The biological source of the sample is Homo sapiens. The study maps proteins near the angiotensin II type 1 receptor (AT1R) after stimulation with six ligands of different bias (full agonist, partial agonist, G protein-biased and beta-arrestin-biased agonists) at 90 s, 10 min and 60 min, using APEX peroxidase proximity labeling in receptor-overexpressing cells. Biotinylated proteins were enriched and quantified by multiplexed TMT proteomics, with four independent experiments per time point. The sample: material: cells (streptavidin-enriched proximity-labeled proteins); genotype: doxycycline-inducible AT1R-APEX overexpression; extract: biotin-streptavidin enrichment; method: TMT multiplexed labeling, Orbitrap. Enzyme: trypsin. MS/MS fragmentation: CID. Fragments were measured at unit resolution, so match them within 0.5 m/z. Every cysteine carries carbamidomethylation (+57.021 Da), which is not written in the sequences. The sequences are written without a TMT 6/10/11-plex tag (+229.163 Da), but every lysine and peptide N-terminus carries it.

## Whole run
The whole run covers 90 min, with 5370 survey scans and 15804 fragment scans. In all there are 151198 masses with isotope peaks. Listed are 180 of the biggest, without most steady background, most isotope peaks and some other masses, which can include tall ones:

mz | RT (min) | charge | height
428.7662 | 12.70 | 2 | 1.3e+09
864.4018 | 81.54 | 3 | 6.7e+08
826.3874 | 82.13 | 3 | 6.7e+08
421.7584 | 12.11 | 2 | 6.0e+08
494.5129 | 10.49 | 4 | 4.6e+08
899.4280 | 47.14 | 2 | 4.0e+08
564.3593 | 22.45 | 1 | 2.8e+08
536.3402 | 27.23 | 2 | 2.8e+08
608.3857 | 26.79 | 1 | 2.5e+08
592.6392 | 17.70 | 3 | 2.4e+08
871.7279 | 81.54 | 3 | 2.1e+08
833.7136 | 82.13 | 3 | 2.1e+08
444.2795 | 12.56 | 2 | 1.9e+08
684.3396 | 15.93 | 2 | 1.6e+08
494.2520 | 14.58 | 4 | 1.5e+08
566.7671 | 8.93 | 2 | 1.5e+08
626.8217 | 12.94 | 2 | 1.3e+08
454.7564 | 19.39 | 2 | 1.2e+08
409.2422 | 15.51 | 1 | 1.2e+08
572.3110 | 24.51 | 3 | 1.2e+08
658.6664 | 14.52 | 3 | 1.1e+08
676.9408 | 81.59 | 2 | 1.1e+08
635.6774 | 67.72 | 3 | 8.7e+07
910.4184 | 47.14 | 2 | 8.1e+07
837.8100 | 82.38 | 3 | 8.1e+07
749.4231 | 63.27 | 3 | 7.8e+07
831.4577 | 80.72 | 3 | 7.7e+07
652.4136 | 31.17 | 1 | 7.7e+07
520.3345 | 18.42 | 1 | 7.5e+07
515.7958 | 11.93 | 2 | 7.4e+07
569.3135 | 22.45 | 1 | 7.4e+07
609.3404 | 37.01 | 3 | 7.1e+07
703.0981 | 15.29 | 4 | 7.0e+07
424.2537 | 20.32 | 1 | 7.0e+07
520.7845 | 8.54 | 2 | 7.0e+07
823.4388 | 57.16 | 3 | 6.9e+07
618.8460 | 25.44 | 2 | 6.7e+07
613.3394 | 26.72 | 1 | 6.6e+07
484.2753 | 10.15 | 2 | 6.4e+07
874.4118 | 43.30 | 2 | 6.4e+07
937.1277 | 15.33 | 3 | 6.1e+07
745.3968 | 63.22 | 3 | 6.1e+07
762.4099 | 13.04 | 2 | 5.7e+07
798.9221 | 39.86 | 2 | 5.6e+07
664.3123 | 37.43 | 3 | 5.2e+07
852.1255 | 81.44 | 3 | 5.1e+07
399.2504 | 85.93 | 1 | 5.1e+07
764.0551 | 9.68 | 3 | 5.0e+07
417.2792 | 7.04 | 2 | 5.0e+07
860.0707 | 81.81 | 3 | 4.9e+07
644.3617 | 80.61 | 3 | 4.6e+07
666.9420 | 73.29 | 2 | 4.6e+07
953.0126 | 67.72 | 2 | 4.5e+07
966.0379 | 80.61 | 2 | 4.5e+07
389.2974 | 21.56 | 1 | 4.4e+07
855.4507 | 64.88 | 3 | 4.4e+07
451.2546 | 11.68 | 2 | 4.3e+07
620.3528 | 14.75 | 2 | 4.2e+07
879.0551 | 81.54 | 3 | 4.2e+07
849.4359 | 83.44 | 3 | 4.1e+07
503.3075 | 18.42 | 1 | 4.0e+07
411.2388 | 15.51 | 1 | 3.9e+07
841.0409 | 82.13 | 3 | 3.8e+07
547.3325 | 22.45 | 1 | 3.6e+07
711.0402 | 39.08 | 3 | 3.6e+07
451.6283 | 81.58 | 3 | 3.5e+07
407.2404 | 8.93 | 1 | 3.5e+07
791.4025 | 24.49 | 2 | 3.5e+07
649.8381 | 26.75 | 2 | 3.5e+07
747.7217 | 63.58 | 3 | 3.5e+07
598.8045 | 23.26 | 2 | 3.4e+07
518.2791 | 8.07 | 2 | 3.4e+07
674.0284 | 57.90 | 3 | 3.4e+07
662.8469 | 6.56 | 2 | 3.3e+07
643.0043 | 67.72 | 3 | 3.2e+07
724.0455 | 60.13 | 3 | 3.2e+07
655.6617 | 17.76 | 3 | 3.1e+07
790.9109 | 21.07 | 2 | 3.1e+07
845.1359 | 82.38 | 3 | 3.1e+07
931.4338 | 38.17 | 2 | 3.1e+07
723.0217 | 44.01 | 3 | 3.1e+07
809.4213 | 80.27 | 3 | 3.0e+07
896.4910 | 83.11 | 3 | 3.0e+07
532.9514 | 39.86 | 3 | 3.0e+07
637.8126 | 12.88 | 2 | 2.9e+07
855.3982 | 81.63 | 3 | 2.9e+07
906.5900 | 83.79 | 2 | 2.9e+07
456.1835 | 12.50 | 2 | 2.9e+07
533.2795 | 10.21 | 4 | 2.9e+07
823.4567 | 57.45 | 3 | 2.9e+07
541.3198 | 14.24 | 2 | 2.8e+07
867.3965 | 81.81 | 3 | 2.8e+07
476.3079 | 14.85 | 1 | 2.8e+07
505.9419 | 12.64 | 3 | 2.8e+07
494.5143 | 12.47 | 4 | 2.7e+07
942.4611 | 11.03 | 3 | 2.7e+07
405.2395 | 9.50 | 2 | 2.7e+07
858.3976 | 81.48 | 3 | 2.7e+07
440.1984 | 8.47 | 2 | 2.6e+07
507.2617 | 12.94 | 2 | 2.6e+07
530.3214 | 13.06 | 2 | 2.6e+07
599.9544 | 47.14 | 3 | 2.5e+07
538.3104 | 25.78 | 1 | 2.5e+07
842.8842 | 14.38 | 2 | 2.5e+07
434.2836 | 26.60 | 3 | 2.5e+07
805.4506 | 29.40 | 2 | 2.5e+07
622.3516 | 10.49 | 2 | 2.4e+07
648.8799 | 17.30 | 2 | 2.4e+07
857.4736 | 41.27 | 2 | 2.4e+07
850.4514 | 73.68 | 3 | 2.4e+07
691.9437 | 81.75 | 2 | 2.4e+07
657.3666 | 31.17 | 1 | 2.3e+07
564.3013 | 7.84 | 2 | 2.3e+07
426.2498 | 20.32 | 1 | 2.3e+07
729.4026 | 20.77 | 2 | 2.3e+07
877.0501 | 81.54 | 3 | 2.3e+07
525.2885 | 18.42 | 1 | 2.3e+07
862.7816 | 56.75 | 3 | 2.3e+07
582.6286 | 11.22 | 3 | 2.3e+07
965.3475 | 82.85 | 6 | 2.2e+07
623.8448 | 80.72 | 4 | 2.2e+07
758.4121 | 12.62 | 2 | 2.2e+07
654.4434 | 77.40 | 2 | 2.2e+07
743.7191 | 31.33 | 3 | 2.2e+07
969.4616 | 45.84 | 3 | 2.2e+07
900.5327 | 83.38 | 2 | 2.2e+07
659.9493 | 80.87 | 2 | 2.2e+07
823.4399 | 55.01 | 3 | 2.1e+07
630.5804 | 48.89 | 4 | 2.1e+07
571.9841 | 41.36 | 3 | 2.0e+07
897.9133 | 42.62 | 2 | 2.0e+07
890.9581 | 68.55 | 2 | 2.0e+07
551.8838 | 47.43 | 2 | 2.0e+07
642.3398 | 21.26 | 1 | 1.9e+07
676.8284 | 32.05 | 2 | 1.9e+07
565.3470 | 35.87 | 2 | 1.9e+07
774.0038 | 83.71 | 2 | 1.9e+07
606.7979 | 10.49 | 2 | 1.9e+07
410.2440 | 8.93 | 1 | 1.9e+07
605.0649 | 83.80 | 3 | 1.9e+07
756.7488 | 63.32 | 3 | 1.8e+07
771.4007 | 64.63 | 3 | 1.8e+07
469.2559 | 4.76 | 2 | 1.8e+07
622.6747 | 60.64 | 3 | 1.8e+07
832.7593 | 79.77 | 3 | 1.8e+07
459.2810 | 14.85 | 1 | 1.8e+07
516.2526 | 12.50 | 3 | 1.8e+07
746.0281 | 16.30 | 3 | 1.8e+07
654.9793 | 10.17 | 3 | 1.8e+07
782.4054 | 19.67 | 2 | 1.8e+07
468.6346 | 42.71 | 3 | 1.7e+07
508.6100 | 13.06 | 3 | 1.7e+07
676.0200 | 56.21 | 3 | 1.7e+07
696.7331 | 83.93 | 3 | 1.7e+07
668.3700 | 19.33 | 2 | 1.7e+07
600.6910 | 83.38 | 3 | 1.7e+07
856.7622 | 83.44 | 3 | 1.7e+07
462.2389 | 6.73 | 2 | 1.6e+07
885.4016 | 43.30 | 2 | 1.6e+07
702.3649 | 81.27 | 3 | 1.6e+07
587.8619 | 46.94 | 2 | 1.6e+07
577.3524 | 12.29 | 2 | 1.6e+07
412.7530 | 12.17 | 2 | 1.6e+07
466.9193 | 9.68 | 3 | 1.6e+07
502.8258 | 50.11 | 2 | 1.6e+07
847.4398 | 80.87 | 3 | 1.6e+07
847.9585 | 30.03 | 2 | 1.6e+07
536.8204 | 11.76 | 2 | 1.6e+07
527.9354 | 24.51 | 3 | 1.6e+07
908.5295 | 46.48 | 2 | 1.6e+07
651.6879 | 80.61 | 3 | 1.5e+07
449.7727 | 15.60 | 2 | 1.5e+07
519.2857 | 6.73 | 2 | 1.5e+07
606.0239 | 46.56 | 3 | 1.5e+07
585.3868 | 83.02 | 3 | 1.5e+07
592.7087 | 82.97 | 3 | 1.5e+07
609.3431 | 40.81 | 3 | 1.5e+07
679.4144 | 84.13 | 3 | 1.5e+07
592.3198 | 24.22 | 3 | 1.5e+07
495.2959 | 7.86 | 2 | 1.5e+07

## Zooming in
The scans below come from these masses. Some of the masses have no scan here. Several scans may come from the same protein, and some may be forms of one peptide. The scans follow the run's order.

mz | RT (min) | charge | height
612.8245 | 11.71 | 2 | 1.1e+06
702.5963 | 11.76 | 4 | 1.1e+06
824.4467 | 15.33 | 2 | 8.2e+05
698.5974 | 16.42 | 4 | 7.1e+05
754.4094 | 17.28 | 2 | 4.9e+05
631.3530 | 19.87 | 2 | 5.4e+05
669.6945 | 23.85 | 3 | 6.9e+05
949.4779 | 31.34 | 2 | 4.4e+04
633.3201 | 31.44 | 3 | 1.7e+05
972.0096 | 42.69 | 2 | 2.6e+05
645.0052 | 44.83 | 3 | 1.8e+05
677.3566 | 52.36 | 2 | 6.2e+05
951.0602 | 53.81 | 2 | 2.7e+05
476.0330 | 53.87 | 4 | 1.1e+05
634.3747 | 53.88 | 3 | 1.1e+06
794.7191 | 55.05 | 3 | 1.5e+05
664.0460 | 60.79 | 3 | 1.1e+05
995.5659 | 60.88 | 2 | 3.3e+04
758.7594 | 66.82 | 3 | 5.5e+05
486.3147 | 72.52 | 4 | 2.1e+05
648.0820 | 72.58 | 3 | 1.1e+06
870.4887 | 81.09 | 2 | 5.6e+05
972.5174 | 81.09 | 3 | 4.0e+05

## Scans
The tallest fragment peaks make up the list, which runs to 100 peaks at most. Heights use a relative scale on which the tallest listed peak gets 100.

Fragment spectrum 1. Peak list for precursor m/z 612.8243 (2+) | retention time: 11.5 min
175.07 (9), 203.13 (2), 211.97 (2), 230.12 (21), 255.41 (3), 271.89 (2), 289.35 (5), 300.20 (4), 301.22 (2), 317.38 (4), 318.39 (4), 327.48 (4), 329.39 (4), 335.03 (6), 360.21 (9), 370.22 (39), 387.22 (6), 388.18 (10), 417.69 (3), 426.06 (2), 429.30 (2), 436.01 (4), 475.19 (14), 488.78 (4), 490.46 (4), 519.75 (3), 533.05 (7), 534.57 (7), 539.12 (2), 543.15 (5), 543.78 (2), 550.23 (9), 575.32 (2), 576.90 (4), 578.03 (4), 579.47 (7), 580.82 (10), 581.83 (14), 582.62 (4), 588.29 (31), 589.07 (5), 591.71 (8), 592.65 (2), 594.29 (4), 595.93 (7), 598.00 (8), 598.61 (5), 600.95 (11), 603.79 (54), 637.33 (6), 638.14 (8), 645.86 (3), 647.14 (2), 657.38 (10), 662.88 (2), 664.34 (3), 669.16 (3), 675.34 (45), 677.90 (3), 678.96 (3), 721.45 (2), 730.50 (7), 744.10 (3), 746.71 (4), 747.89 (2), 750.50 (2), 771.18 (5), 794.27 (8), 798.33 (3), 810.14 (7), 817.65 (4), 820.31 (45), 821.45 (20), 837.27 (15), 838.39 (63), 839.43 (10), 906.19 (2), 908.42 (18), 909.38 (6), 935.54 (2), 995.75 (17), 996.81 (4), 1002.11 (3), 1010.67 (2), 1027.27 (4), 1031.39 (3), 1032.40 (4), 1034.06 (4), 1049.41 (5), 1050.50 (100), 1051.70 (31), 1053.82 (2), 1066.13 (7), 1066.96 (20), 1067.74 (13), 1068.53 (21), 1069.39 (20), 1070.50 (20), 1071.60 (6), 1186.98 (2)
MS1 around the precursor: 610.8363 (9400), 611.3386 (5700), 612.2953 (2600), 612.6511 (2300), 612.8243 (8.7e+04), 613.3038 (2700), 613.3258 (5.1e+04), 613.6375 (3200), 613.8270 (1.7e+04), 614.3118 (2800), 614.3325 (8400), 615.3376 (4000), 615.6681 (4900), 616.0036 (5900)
Peptide call: SASLSYPDR
Confidence: very high, 99%
Source protein: Metal transporter CNNM4 (CNNM4, Q6P4Q7)
Labelled peaks: 175.07 = y1; 360.21 = a2; 370.22 = b2-H2O; 387.22 = y3; 388.18 = b2; 475.19 = b3; 550.23 = y4; 588.29 = b4; 603.79 = precursor-H2O²⁺; 637.33 = y5; 657.38 = b5-H2O; 675.34 = b5; 820.31 = y7-NH3 or b6-H2O; 837.27 = y7; 838.39 = b6; 839.43 = b6 M+1; 908.42 = y8; 909.38 = y8 M+1; 935.54 = b7; 1032.40 = b8-H2O; 1050.50 = b8; 1051.70 = b8 M+1

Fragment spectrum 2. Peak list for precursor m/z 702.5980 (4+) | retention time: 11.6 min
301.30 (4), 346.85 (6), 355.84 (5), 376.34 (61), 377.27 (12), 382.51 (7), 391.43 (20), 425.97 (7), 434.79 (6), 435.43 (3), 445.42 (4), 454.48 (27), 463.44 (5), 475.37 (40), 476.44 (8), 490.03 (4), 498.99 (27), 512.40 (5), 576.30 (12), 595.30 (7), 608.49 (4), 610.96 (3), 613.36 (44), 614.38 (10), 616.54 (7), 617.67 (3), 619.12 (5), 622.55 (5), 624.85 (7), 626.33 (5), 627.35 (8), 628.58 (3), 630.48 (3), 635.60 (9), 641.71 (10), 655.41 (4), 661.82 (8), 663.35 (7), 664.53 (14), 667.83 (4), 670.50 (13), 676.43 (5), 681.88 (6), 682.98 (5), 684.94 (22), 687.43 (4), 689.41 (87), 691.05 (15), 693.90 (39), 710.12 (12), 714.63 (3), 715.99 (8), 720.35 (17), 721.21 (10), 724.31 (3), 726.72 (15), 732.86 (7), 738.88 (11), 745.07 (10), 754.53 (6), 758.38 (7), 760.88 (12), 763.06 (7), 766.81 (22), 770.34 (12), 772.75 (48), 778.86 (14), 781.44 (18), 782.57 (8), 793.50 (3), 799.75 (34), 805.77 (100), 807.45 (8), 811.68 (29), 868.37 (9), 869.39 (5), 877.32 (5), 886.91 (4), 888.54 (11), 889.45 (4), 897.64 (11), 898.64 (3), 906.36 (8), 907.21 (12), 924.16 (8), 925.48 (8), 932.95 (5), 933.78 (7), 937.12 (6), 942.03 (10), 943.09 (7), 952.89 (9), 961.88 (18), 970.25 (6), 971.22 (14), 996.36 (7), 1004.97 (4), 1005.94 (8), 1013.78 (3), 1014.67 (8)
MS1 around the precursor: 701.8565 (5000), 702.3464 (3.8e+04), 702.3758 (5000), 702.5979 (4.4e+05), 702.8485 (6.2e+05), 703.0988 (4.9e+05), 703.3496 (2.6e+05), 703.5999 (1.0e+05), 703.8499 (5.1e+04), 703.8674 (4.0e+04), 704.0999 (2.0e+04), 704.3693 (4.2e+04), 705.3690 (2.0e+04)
Peptide call: APNTPASGAN(-17.03)GDGSM(+15.99)SQTQSGSTVK
Confidence: low, 60%
Not ruled out: another sequence or form (low, 40%)
Source protein: Protease 1 (P15636, Achromobacter lyticus), a common contaminant, if the peptide is right
Labelled peaks: 301.30 = b1; 376.34 = y1; 377.27 = y1 M+1; 475.37 = y2; 476.44 = y2 M+1; 512.40 = b3; 613.36 = b4; 614.38 = b4 M+1; 663.35 = y4; 720.35 = y5; 721.21 = y5 M+1; 778.86 = b15²⁺; 781.44 = b6; 782.57 = b6 M+1; 807.45 = y6; 868.37 = b7; 869.39 = b7 M+1; 925.48 = b8; 942.03 = y17²⁺

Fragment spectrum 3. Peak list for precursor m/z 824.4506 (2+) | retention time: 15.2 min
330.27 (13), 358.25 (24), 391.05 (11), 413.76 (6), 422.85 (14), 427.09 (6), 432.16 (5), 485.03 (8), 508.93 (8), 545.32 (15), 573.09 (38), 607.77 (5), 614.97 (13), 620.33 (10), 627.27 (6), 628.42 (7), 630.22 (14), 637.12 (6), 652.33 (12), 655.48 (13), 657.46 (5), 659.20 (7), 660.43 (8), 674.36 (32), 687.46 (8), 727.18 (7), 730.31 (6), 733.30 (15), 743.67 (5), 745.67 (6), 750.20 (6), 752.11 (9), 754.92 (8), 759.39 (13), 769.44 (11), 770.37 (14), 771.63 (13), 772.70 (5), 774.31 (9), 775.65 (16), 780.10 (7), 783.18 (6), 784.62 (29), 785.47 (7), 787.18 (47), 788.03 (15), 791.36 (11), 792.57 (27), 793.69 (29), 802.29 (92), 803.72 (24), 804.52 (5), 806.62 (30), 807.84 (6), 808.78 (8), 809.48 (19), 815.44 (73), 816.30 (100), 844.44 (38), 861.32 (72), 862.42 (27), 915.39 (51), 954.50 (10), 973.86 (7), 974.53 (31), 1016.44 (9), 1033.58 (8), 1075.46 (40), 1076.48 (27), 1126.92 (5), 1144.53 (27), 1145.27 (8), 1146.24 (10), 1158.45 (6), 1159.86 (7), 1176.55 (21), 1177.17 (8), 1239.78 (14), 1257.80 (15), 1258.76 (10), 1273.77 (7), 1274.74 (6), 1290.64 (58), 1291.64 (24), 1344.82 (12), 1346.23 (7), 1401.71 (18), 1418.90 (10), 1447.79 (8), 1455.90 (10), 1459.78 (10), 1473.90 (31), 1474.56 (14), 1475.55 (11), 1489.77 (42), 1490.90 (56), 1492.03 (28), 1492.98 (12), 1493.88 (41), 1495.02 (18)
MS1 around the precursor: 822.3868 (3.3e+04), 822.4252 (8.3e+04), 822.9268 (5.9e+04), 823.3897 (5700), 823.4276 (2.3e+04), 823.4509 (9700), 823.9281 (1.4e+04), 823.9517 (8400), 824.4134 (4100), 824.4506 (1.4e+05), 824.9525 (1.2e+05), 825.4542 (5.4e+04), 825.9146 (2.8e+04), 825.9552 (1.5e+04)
Peptide call: QNTTLGATQLSER
Confidence: very high, 99%
Source protein: Phosphatidylinositol 4-kinase alpha (PI4KA, P42356)
Labelled peaks: 330.27 = a1; 358.25 = b1; 391.05 = y3; 545.32 = a3; 573.09 = b3; 674.36 = b4; 733.30 = y6; 759.39 = a5; 769.44 = b5-H2O; 770.37 = b5-NH3; 787.18 = b5; 788.03 = b5 M+1; 815.44 = precursor-H2O²⁺; 844.44 = b6; 861.32 = y8; 862.42 = y8 M+1; 915.39 = b7; 974.53 = y9; 1016.44 = b8; 1075.46 = y10; 1076.48 = y10 M+1; 1144.53 = b9; 1158.45 = y11-H2O; 1176.55 = y11; 1257.80 = b10; 1258.76 = b10 M+1; 1290.64 = y12; 1291.64 = y12 M+1; 1344.82 = b11; 1473.90 = b12

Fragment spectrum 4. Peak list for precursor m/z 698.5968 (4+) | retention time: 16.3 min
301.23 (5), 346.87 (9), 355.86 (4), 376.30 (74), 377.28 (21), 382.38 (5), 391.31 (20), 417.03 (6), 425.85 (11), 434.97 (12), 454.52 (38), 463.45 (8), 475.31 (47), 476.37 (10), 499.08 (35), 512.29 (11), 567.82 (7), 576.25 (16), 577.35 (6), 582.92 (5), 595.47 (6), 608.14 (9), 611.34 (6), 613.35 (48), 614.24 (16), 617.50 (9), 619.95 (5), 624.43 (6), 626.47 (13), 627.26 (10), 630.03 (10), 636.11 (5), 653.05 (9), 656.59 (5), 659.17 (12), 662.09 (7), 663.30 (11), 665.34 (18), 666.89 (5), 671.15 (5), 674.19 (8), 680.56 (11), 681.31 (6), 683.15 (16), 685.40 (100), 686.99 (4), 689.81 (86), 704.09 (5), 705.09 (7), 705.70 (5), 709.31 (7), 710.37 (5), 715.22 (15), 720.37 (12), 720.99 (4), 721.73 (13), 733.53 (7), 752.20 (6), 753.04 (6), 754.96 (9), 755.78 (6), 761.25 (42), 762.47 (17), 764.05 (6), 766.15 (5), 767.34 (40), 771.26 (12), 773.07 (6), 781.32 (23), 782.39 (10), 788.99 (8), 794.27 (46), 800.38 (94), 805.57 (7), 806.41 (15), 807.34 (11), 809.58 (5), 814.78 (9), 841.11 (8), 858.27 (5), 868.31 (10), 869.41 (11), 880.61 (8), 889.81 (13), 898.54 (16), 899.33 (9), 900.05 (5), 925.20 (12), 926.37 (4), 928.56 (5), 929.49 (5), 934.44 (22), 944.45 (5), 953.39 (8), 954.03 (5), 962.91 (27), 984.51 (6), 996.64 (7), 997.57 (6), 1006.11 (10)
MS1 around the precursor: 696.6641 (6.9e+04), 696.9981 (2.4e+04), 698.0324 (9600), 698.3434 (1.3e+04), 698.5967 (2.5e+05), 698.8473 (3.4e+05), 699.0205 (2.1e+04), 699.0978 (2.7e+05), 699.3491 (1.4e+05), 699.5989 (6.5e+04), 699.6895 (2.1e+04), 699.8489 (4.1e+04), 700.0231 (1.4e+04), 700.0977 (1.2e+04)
Peptide call: APNTPASGAN(-17.03)GDGSMSQTQSGSTVK
Confidence: moderate, 65%
Not ruled out: another sequence or form (very low, 35%)
Source protein: Protease 1 (P15636, Achromobacter lyticus), a common contaminant, if the peptide is right
Labelled peaks: 301.23 = b1; 376.30 = y1; 377.28 = y1 M+1; 475.31 = y2; 476.37 = y2 M+1; 512.29 = b3; 576.25 = y3; 577.35 = y3 M+1; 613.35 = b4; 614.24 = b4 M+1; 626.47 = y10²⁺; 663.30 = y4; 720.37 = y5; 764.05 = y13²⁺; 781.32 = b6; 782.39 = b6 M+1; 868.31 = b7; 898.54 = y16²⁺; 962.91 = y18²⁺; 996.64 = b9; 1006.11 = y19²⁺

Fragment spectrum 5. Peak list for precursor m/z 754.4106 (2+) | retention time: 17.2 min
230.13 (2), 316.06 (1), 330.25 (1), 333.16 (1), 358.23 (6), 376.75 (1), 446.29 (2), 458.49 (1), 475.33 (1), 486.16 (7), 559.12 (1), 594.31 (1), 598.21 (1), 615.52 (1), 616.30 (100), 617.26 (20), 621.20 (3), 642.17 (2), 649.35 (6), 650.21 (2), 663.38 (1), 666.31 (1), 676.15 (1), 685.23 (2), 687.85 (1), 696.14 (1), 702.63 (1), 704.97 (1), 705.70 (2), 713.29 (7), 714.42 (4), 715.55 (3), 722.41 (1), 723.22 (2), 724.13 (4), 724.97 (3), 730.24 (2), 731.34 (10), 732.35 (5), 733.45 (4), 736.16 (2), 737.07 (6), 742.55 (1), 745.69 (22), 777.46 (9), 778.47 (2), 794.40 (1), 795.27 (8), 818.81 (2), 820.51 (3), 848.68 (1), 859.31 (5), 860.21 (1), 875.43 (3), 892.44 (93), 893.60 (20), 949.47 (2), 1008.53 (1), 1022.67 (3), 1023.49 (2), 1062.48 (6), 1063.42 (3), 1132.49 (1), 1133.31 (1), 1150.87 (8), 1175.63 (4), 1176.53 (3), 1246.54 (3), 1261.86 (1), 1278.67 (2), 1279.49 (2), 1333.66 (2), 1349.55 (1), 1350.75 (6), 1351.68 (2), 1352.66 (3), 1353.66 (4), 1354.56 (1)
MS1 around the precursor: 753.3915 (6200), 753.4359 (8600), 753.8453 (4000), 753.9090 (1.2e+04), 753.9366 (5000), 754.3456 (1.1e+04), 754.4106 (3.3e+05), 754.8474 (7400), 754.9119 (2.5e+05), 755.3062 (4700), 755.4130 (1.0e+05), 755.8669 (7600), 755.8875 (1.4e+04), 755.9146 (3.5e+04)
Peptide call: QQYQN(+0.98)GLLASR
Confidence: very high, 99%
Source protein: Metal transporter CNNM4 (CNNM4, Q6P4Q7)
Labelled peaks: 358.23 = b1; 486.16 = b2; 616.30 = y6; 617.26 = y6 M+1; 649.35 = b3; 650.21 = b3 M+1; 713.29 = y7-H2O; 731.34 = y7; 732.35 = y7 M+1; 745.69 = precursor-H2O²⁺; 777.46 = b4; 778.47 = b4 M+1; 859.31 = y8; 860.21 = y8 M+1; 875.43 = b5-NH3; 892.44 = b5; 893.60 = b5 M+1; 949.47 = b6; 1022.67 = y9; 1023.49 = y9 M+1; 1062.48 = b7; 1063.42 = b7 M+1; 1175.63 = b8; 1176.53 = b8 M+1; 1246.54 = b9

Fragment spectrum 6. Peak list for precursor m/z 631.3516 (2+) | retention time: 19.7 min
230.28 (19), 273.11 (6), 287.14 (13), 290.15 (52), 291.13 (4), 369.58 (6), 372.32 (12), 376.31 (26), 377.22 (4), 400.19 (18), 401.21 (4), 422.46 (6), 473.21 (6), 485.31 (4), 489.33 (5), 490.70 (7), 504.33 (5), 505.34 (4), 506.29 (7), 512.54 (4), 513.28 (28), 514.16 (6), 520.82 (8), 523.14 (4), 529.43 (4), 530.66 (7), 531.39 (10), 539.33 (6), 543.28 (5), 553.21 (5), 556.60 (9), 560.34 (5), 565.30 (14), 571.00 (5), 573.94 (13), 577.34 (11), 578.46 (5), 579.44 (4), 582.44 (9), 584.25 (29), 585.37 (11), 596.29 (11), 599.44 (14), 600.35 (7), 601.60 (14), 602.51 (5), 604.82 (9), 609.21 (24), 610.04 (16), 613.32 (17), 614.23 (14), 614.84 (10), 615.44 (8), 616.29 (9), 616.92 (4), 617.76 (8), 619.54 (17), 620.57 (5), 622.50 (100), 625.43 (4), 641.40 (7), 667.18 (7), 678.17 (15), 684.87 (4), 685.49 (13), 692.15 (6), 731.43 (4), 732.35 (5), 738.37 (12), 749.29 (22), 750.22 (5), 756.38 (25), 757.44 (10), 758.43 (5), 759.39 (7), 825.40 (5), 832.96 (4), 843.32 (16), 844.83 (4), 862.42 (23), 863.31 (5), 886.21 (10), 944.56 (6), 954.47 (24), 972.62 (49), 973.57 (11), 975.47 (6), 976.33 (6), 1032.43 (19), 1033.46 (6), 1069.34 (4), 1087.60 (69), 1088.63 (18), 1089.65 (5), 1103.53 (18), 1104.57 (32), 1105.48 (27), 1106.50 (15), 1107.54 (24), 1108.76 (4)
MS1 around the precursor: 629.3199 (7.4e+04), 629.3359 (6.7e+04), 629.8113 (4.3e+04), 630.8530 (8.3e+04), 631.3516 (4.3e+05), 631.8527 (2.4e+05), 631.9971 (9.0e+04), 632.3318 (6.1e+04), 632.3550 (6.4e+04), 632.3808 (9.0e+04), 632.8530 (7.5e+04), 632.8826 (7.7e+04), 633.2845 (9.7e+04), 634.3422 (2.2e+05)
Peptide call: GLLATASEDR
Confidence: very high, 99%
Source protein: tRNA (34-2'-O)-methyltransferase regulator WDR6 (WDR6, Q9NNW5)
Labelled peaks: 273.11 = y2-NH3; 287.14 = b1; 290.15 = y2; 372.32 = a2; 400.19 = b2; 485.31 = a3; 506.29 = y4; 513.28 = b3; 514.16 = b3 M+1; 577.34 = y5; 578.46 = y5 M+1; 584.25 = b4; 585.37 = b4 M+1; 622.50 = precursor-H2O²⁺; 678.17 = y6; 685.49 = b5; 738.37 = b6-H2O; 749.29 = y7; 750.22 = y7 M+1; 756.38 = b6; 757.44 = b6 M+1; 825.40 = b7-H2O; 843.32 = b7; 862.42 = y8; 863.31 = y8 M+1; 954.47 = b8-H2O; 972.62 = b8; 973.57 = b8 M+1; 975.47 = y9; 1087.60 = b9; 1088.63 = b9 M+1

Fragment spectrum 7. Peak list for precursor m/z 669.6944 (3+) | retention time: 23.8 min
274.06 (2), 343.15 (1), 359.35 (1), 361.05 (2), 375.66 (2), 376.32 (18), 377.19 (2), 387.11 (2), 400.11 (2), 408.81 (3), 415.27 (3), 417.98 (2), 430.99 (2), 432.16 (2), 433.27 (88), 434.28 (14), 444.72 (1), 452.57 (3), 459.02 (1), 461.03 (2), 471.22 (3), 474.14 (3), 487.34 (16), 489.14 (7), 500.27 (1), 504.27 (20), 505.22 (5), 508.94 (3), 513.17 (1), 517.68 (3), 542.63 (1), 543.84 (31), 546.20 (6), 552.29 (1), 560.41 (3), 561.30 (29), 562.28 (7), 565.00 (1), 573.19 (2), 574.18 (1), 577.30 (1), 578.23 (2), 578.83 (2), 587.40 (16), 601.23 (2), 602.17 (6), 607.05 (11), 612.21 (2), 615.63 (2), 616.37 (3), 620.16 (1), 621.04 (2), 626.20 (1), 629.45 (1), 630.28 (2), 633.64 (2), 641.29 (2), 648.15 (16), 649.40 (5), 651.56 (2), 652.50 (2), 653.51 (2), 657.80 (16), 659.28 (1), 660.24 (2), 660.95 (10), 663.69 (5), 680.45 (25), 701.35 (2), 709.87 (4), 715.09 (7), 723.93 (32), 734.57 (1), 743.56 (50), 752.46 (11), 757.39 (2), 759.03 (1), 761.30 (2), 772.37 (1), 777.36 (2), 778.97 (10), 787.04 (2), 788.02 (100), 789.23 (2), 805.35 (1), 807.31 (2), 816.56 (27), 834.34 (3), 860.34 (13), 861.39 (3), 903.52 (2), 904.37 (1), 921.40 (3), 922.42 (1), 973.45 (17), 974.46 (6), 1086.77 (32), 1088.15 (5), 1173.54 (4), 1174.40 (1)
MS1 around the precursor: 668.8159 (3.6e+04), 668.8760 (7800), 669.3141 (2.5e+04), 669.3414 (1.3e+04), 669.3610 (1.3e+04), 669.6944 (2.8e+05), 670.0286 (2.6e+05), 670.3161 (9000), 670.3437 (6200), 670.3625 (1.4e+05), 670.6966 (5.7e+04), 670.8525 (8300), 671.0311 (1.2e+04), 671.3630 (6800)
Peptide call: ENQCVIISGESGAGK
Confidence: very high, 99%
Source protein: Unconventional myosin-Ie (MYO1E, Q12965) (or a close relative)
Labelled peaks: 376.32 = y1; 377.19 = y1 M+1; 415.27 = y2-H2O; 433.27 = y2; 434.28 = y2 M+1; 487.34 = b6²⁺ or y3-NH3; 504.27 = y3; 505.22 = y3 M+1; 517.68 = y9²⁺; 543.84 = b7²⁺; 561.30 = y4; 562.28 = y4 M+1; 578.23 = b8-H2O²⁺; 587.40 = b8²⁺; 607.05 = b9-H2O²⁺; 648.15 = y5; 680.45 = b10²⁺; 723.93 = b11²⁺; 743.56 = b12-H2O²⁺; 752.46 = b12²⁺; 777.36 = y6; 778.97 = b13-H2O²⁺; 788.02 = b13²⁺; 816.56 = b14²⁺ or y14-NH3²⁺; 834.34 = y7; 860.34 = b5; 861.39 = b5 M+1; 921.40 = y8; 922.42 = y8 M+1; 973.45 = b6; 974.46 = b6 M+1; 1173.54 = b8; 1174.40 = b8 M+1

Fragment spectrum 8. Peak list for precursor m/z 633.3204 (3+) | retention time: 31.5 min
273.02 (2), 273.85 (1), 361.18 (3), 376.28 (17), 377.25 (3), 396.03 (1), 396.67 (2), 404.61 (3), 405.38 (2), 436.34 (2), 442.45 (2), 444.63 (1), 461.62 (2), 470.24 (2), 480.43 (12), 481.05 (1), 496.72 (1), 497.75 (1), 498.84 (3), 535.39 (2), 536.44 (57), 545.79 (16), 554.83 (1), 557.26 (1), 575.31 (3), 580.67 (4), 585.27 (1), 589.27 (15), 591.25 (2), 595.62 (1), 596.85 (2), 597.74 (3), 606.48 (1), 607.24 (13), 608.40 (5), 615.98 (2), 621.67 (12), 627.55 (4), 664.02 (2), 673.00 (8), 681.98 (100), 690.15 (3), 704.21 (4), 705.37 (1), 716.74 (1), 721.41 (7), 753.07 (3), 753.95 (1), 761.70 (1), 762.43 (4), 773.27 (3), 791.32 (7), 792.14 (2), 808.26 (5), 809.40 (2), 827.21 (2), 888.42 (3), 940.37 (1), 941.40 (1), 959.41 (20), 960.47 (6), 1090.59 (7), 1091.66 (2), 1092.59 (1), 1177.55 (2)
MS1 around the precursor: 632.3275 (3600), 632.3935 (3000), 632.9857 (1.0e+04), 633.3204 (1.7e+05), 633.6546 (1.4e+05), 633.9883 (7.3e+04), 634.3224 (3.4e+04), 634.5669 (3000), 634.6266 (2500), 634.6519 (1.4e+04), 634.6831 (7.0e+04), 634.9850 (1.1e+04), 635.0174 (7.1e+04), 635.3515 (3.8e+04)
Peptide call: LVDDTDAMSNACK
Confidence: very high, 99%
Source protein: Leptin receptor overlapping transcript-like 1 (LEPROTL1, O95214)
Labelled peaks: 361.18 = y4²⁺; 376.28 = y1; 377.25 = y1 M+1; 480.43 = b7²⁺; 536.44 = y2; 545.79 = b8²⁺; 589.27 = b9²⁺ or y3-H2O; 607.24 = y3; 608.40 = y3 M+1; 627.55 = precursor-H2O³⁺; 673.00 = b11-H2O²⁺; 681.98 = b11²⁺; 721.41 = y4; 773.27 = b5; 791.32 = y5-NH3; 792.14 = y5-NH3 M+1; 808.26 = y5; 809.40 = y5 M+1; 888.42 = b6; 959.41 = b7; 960.47 = b7 M+1; 1090.59 = b8; 1091.66 = b8 M+1

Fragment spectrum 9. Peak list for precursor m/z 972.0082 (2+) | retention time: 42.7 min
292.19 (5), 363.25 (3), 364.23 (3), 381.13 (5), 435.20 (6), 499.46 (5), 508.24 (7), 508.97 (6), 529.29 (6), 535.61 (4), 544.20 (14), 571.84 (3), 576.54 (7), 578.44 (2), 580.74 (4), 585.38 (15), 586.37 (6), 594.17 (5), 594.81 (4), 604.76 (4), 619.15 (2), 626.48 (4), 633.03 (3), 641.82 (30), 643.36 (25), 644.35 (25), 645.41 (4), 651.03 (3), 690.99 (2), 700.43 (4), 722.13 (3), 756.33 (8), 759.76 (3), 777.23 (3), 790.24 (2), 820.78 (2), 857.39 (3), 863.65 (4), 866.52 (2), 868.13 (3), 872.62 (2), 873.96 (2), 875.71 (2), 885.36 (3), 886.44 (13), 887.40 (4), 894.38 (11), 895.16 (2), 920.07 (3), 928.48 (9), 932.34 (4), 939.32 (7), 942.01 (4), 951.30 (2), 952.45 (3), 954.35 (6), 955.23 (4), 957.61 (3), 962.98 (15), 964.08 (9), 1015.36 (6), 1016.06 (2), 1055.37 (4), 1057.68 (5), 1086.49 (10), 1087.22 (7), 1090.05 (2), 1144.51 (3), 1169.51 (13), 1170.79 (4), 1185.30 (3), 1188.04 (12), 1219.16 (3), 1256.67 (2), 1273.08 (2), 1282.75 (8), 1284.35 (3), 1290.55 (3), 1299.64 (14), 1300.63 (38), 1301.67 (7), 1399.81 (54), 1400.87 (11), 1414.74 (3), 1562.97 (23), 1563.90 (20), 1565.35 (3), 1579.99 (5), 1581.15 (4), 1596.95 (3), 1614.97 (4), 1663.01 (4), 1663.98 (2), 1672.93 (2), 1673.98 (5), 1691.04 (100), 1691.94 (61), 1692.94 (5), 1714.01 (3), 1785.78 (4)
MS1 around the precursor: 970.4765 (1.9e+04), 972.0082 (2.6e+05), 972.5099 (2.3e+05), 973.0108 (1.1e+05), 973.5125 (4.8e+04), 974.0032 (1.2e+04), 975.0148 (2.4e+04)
Peptide call: VSLDNQEATIVYQPH
Confidence: very high, 99%
Source protein: Copper-transporting ATPase 1 (ATP7A, Q04656)
Labelled peaks: 363.25 = y3-H2O; 364.23 = y3-NH3; 381.13 = y3; 544.20 = y4; 643.36 = y5; 644.35 = b4; 645.41 = b4 M+1; 756.33 = y6; 857.39 = y7; 886.44 = b6; 887.40 = b6 M+1; 928.48 = y8; 962.98 = precursor-H2O²⁺; 1086.49 = b8; 1169.51 = b9-H2O; 1299.64 = y11; 1300.63 = b10; 1301.67 = b10 M+1; 1399.81 = b11; 1400.87 = b11 M+1; 1414.74 = y12; 1562.97 = b12; 1563.90 = b12 M+1; 1672.93 = b13-H2O; 1691.04 = b13; 1691.94 = b13 M+1

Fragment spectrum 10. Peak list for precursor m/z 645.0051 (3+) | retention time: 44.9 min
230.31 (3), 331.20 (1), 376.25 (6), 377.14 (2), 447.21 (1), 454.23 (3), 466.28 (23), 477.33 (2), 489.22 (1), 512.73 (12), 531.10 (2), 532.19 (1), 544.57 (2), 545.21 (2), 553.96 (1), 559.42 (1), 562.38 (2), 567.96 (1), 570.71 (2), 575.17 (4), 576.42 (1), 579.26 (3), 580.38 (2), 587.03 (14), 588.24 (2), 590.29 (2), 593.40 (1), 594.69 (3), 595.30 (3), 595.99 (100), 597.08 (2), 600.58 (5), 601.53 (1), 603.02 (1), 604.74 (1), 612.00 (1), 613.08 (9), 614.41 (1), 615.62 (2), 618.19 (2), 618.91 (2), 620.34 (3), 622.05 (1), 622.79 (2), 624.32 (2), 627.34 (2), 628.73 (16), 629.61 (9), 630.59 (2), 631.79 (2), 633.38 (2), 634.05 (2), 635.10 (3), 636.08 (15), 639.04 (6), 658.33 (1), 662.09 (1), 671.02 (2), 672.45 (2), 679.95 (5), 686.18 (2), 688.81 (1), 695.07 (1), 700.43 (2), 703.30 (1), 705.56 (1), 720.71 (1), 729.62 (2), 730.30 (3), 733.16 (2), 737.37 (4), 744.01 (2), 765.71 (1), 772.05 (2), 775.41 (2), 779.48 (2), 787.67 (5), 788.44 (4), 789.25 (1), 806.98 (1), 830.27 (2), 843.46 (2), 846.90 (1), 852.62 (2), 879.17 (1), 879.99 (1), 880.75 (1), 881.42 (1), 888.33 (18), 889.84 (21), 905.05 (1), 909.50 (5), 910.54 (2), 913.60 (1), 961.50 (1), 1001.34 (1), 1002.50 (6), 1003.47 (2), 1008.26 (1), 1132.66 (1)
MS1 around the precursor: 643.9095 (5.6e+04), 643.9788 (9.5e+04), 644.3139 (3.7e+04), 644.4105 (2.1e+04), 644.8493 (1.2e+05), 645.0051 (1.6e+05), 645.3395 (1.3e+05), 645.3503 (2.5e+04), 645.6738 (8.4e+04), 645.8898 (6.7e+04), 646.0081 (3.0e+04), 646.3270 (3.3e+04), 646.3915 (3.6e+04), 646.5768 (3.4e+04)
Peptide call: ESESAPGDFSLSVK, carrying a sodium ion in place of a proton (+21.982 Da) at an undetermined site
Confidence: low, 40%
Not ruled out: another sequence or form (low, 60%)
Source protein: Growth factor receptor-bound protein 2 (GRB2, P62993), if the peptide is right
Labelled peaks: 376.25 = y1; 377.14 = y1 M+1; 512.73 = b8²⁺; 562.38 = y3; 575.17 = b3; 627.34 = y10-H2O²⁺; 636.08 = y10²⁺; 679.95 = y11²⁺; 686.18 = b11²⁺; 733.16 = b5; 909.50 = y6; 910.54 = y6 M+1

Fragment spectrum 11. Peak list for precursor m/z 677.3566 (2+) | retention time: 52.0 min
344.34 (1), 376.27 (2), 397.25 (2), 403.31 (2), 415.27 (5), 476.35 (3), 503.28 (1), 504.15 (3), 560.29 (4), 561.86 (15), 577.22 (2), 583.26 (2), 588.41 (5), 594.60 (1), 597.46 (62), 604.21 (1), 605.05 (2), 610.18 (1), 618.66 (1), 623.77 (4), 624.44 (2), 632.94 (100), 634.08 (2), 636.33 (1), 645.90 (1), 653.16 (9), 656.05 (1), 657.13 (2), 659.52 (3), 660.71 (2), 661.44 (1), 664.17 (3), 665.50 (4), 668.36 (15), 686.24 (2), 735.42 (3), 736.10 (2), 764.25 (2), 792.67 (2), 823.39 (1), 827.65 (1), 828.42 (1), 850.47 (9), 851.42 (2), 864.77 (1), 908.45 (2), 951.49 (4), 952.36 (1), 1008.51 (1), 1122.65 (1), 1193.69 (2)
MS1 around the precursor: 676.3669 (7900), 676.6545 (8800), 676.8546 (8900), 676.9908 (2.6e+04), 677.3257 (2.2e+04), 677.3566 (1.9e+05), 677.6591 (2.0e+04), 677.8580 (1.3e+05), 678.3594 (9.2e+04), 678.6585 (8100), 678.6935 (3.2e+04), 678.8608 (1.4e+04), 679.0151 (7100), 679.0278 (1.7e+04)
Peptide call: VFTSWTGGGAAA
Confidence: high, 90%
Source protein: Protease 1 (P15636, Achromobacter lyticus), a common contaminant
Labelled peaks: 476.35 = b2; 504.15 = y7; 560.29 = b3-NH3; 577.22 = b3; 664.17 = b4; 668.36 = precursor-H2O²⁺; 850.47 = b5; 851.42 = b5 M+1; 951.49 = b6; 952.36 = b6 M+1; 1193.69 = b10

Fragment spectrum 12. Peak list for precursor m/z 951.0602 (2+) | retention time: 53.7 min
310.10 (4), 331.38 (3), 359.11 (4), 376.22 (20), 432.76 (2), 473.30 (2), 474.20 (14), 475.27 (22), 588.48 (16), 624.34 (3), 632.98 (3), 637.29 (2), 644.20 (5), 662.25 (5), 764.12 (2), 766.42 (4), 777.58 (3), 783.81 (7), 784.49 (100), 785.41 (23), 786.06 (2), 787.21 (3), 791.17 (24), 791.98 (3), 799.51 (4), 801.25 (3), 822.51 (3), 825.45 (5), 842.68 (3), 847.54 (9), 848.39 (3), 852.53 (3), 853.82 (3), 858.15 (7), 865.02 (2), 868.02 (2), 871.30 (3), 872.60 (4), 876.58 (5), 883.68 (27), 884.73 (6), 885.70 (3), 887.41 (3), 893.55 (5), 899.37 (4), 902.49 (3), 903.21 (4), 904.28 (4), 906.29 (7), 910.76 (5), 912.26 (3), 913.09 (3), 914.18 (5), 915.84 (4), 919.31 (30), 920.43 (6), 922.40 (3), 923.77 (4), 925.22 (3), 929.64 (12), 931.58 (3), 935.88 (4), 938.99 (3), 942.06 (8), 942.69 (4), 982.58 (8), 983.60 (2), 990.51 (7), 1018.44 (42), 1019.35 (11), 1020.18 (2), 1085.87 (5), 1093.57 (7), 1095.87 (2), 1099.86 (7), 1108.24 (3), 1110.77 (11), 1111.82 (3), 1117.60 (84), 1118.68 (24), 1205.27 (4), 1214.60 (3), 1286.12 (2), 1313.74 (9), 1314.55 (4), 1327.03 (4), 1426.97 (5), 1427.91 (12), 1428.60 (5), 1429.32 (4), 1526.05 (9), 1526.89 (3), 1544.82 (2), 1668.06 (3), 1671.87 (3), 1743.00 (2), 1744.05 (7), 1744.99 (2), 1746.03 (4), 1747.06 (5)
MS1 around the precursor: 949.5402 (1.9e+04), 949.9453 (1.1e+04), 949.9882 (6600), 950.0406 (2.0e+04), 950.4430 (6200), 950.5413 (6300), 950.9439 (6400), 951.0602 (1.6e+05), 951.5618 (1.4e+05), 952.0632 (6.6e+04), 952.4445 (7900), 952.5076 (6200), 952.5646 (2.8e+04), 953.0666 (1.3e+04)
Peptide call: EDTSEQVVPVLVK
Confidence: very high, 99%
Source protein: Multidrug resistance-associated protein 1 (ABCC1, P33527)
Labelled peaks: 376.22 = y1; 474.20 = b2; 475.27 = y2; 588.48 = y3; 644.20 = b4-H2O; 662.25 = b4; 766.42 = y5-H2O; 784.49 = y5; 785.41 = y5 M+1; 791.17 = b5; 791.98 = b5 M+1; 883.68 = y6; 884.73 = y6 M+1; 902.49 = b6-NH3; 919.31 = b6; 920.43 = b6 M+1; 982.58 = y7; 983.60 = y7 M+1; 1018.44 = b7; 1019.35 = b7 M+1; 1110.77 = y8; 1111.82 = y8 M+1; 1117.60 = b8; 1118.68 = b8 M+1; 1214.60 = b9; 1313.74 = b10; 1314.55 = b10 M+1; 1427.91 = y11; 1526.05 = b12 or y12-NH3

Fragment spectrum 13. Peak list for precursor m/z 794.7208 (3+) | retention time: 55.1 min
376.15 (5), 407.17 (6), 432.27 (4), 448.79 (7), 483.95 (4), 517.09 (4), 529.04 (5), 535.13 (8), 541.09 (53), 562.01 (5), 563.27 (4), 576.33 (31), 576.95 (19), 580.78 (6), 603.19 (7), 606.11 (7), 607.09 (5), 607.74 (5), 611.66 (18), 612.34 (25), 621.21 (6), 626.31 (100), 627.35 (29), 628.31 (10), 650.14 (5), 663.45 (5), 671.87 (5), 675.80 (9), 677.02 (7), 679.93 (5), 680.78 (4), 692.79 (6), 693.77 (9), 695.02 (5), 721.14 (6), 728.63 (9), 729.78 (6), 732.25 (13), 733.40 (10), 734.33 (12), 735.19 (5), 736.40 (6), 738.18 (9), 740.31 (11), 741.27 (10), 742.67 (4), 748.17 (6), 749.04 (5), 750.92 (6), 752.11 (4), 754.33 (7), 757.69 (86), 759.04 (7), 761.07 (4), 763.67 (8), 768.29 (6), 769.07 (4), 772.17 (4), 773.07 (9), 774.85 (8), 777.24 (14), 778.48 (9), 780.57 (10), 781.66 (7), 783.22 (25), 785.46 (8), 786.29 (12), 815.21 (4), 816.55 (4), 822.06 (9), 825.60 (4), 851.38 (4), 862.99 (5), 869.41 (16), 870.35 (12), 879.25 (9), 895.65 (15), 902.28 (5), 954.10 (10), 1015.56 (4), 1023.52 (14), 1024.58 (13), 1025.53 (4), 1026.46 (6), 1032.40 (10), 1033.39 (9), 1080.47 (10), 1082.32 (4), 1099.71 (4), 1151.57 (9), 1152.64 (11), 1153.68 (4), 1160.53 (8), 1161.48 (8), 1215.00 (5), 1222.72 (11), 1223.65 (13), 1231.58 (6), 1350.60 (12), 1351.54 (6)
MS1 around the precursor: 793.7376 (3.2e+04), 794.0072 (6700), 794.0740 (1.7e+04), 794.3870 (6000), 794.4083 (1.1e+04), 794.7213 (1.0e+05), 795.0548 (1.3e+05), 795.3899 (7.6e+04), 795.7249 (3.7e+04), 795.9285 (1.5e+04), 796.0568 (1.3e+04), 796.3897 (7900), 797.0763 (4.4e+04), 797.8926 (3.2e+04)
Peptide call: EIEMYQGAAQYENPPHIY
Confidence: very high, 99%
Source protein: Unconventional myosin-Ie (MYO1E, Q12965)
Labelled peaks: 432.27 = y3; 541.09 = b7²⁺; 576.33 = b8²⁺; 580.78 = y9²⁺; 611.66 = b9²⁺; 626.31 = y5; 627.35 = y5 M+1; 675.80 = b10²⁺; 732.25 = b4; 740.31 = y6; 757.69 = b11²⁺; 822.06 = b12²⁺; 851.38 = y7-H2O; 869.41 = y7; 1023.52 = b6; 1032.40 = y8; 1080.47 = b7; 1151.57 = b8; 1160.53 = y9; 1222.72 = b9; 1231.58 = y10; 1350.60 = b10; 1351.54 = b10 M+1

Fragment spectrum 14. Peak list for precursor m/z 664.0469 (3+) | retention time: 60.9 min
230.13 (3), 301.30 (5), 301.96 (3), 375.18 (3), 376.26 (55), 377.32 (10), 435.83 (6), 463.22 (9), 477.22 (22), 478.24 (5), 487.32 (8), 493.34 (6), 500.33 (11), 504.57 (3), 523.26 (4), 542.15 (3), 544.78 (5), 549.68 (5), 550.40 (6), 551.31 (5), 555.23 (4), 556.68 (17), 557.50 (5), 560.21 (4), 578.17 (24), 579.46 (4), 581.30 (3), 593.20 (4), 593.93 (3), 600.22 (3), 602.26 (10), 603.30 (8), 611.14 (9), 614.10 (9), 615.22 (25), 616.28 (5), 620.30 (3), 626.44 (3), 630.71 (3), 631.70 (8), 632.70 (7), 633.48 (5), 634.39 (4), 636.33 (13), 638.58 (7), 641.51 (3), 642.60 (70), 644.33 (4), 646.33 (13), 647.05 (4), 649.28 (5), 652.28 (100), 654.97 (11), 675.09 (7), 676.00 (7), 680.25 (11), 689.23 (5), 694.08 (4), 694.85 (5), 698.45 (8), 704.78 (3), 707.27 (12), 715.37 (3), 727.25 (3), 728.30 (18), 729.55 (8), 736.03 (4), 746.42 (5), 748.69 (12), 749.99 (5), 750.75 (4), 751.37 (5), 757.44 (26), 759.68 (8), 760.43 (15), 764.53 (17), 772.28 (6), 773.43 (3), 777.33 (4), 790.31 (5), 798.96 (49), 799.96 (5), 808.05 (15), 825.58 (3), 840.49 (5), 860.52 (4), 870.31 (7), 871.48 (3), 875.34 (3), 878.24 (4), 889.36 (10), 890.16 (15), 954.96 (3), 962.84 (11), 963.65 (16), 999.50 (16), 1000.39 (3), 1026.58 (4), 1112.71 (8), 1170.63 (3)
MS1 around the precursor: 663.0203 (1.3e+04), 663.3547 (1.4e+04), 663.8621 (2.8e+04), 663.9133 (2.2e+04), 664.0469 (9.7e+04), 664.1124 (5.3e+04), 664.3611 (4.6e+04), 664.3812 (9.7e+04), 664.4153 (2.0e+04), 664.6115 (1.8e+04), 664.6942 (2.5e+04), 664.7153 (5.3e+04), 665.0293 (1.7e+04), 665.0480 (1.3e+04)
Peptide call: IGDEILEINGETTK
Confidence: very high, 99%
Source protein: Membrane-associated guanylate kinase, WW and PDZ domain-containing protein 1 (MAGI1, Q96QZ7)
Labelled peaks: 376.26 = y1; 377.32 = y1 M+1; 477.22 = y2; 478.24 = y2 M+1; 500.33 = b7²⁺; 556.68 = b8²⁺; 578.17 = y3; 614.10 = b9²⁺; 642.60 = b10²⁺; 644.33 = b4; 707.27 = y4; 746.42 = y5-H2O; 757.44 = b5 or b12²⁺; 764.53 = y5; 798.96 = b13-H2O²⁺; 808.05 = b13²⁺; 870.31 = b6; 871.48 = b6 M+1; 999.50 = b7; 1000.39 = b7 M+1; 1112.71 = b8

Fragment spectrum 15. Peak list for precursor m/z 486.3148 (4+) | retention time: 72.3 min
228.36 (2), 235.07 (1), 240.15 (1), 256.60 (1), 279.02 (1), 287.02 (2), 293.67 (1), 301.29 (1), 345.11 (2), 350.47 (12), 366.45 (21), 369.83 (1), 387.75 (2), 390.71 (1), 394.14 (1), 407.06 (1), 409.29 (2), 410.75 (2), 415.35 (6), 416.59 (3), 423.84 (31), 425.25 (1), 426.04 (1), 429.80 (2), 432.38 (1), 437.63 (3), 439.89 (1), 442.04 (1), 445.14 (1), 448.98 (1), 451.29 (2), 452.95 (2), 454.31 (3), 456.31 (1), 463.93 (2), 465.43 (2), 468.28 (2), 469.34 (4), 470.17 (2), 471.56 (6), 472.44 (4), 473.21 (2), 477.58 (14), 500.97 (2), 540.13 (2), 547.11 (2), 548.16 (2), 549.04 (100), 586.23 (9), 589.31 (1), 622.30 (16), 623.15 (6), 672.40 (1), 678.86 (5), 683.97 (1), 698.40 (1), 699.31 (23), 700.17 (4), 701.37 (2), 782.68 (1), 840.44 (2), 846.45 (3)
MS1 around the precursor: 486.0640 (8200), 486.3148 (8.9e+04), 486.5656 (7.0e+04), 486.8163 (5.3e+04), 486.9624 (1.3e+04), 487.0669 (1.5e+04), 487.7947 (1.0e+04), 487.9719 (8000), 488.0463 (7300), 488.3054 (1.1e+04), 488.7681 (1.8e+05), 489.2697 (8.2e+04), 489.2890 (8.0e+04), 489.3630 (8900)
Peptide call: GSVLLFPSRPGLLK
Confidence: high, 90%
Source protein: tRNA (34-2'-O)-methyltransferase regulator WDR6 (WDR6, Q9NNW5)
Labelled peaks: 350.47 = b5²⁺; 366.45 = y8³⁺; 423.84 = b6²⁺; 452.95 = y10³⁺; 549.04 = y8²⁺; 586.23 = b4; 622.30 = y9²⁺; 678.86 = y10²⁺; 699.31 = b5; 700.17 = b5 M+1; 846.45 = b6

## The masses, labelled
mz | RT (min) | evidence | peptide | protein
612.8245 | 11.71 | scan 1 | SASLSYPDR | CNNM4
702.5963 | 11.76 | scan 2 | APNTPASGAN(-17.03)GDGSM(+15.99)SQTQSGSTVK (uncertain) | Protease 1 (P15636) of Achromobacter lyticus, a contaminant, if the peptide is right
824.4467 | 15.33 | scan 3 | QNTTLGATQLSER | PI4KA
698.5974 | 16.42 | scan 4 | APNTPASGAN(-17.03)GDGSMSQTQSGSTVK (uncertain) | Protease 1 (P15636) of Achromobacter lyticus, a contaminant, if the peptide is right
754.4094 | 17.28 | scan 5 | QQYQN(+0.98)GLLASR | CNNM4
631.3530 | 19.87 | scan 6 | GLLATASEDR | WDR6
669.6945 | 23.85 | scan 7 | ENQCVIISGESGAGK | MYO1E (or a close relative)
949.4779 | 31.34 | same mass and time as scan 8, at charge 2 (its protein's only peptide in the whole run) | LVDDTDAMSNACK | LEPROTL1 (rests on one peptide)
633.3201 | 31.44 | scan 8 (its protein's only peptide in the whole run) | LVDDTDAMSNACK | LEPROTL1 (rests on one peptide)
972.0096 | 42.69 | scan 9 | VSLDNQEATIVYQPH | ATP7A
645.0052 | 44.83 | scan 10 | ESESAPGDFSLSVK and a sodium ion in place of a proton (+21.982 Da), position not fixed by the fragments (only a guess) | GRB2, if the peptide is right
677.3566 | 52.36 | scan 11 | VFTSWTGGGAAA | Protease 1 (P15636) of Achromobacter lyticus, a contaminant
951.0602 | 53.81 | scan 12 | EDTSEQVVPVLVK | ABCC1
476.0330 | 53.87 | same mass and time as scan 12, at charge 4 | EDTSEQVVPVLVK | ABCC1
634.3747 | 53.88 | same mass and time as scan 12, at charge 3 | EDTSEQVVPVLVK | ABCC1
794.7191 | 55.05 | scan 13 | EIEMYQGAAQYENPPHIY | MYO1E
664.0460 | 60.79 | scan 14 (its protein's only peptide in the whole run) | IGDEILEINGETTK | MAGI1 (rests on one peptide)
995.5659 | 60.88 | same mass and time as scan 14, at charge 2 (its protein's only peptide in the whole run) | IGDEILEINGETTK | MAGI1 (rests on one peptide)
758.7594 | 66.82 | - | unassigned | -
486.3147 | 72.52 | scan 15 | GSVLLFPSRPGLLK | WDR6
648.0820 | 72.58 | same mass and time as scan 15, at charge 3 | GSVLLFPSRPGLLK | WDR6
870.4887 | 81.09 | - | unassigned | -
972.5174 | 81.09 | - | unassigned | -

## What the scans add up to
- Scans 1 and 5: 2 peptides of Metal transporter CNNM4 (CNNM4, Q6P4Q7). These scans cover residues 662-670 and 714-724 of its 775 residues.
- Scans 6 and 15: 2 peptides of tRNA (34-2'-O)-methyltransferase regulator WDR6 (WDR6, Q9NNW5). These scans cover residues 222-231 and 513-526 of its 1121 residues.
- Scans 7 and 13: 2 peptides of Unconventional myosin-Ie (MYO1E, Q12965). These scans cover residues 72-89 and 104-118 of its 1108 residues. 1 of the peptides could also come from a close relative.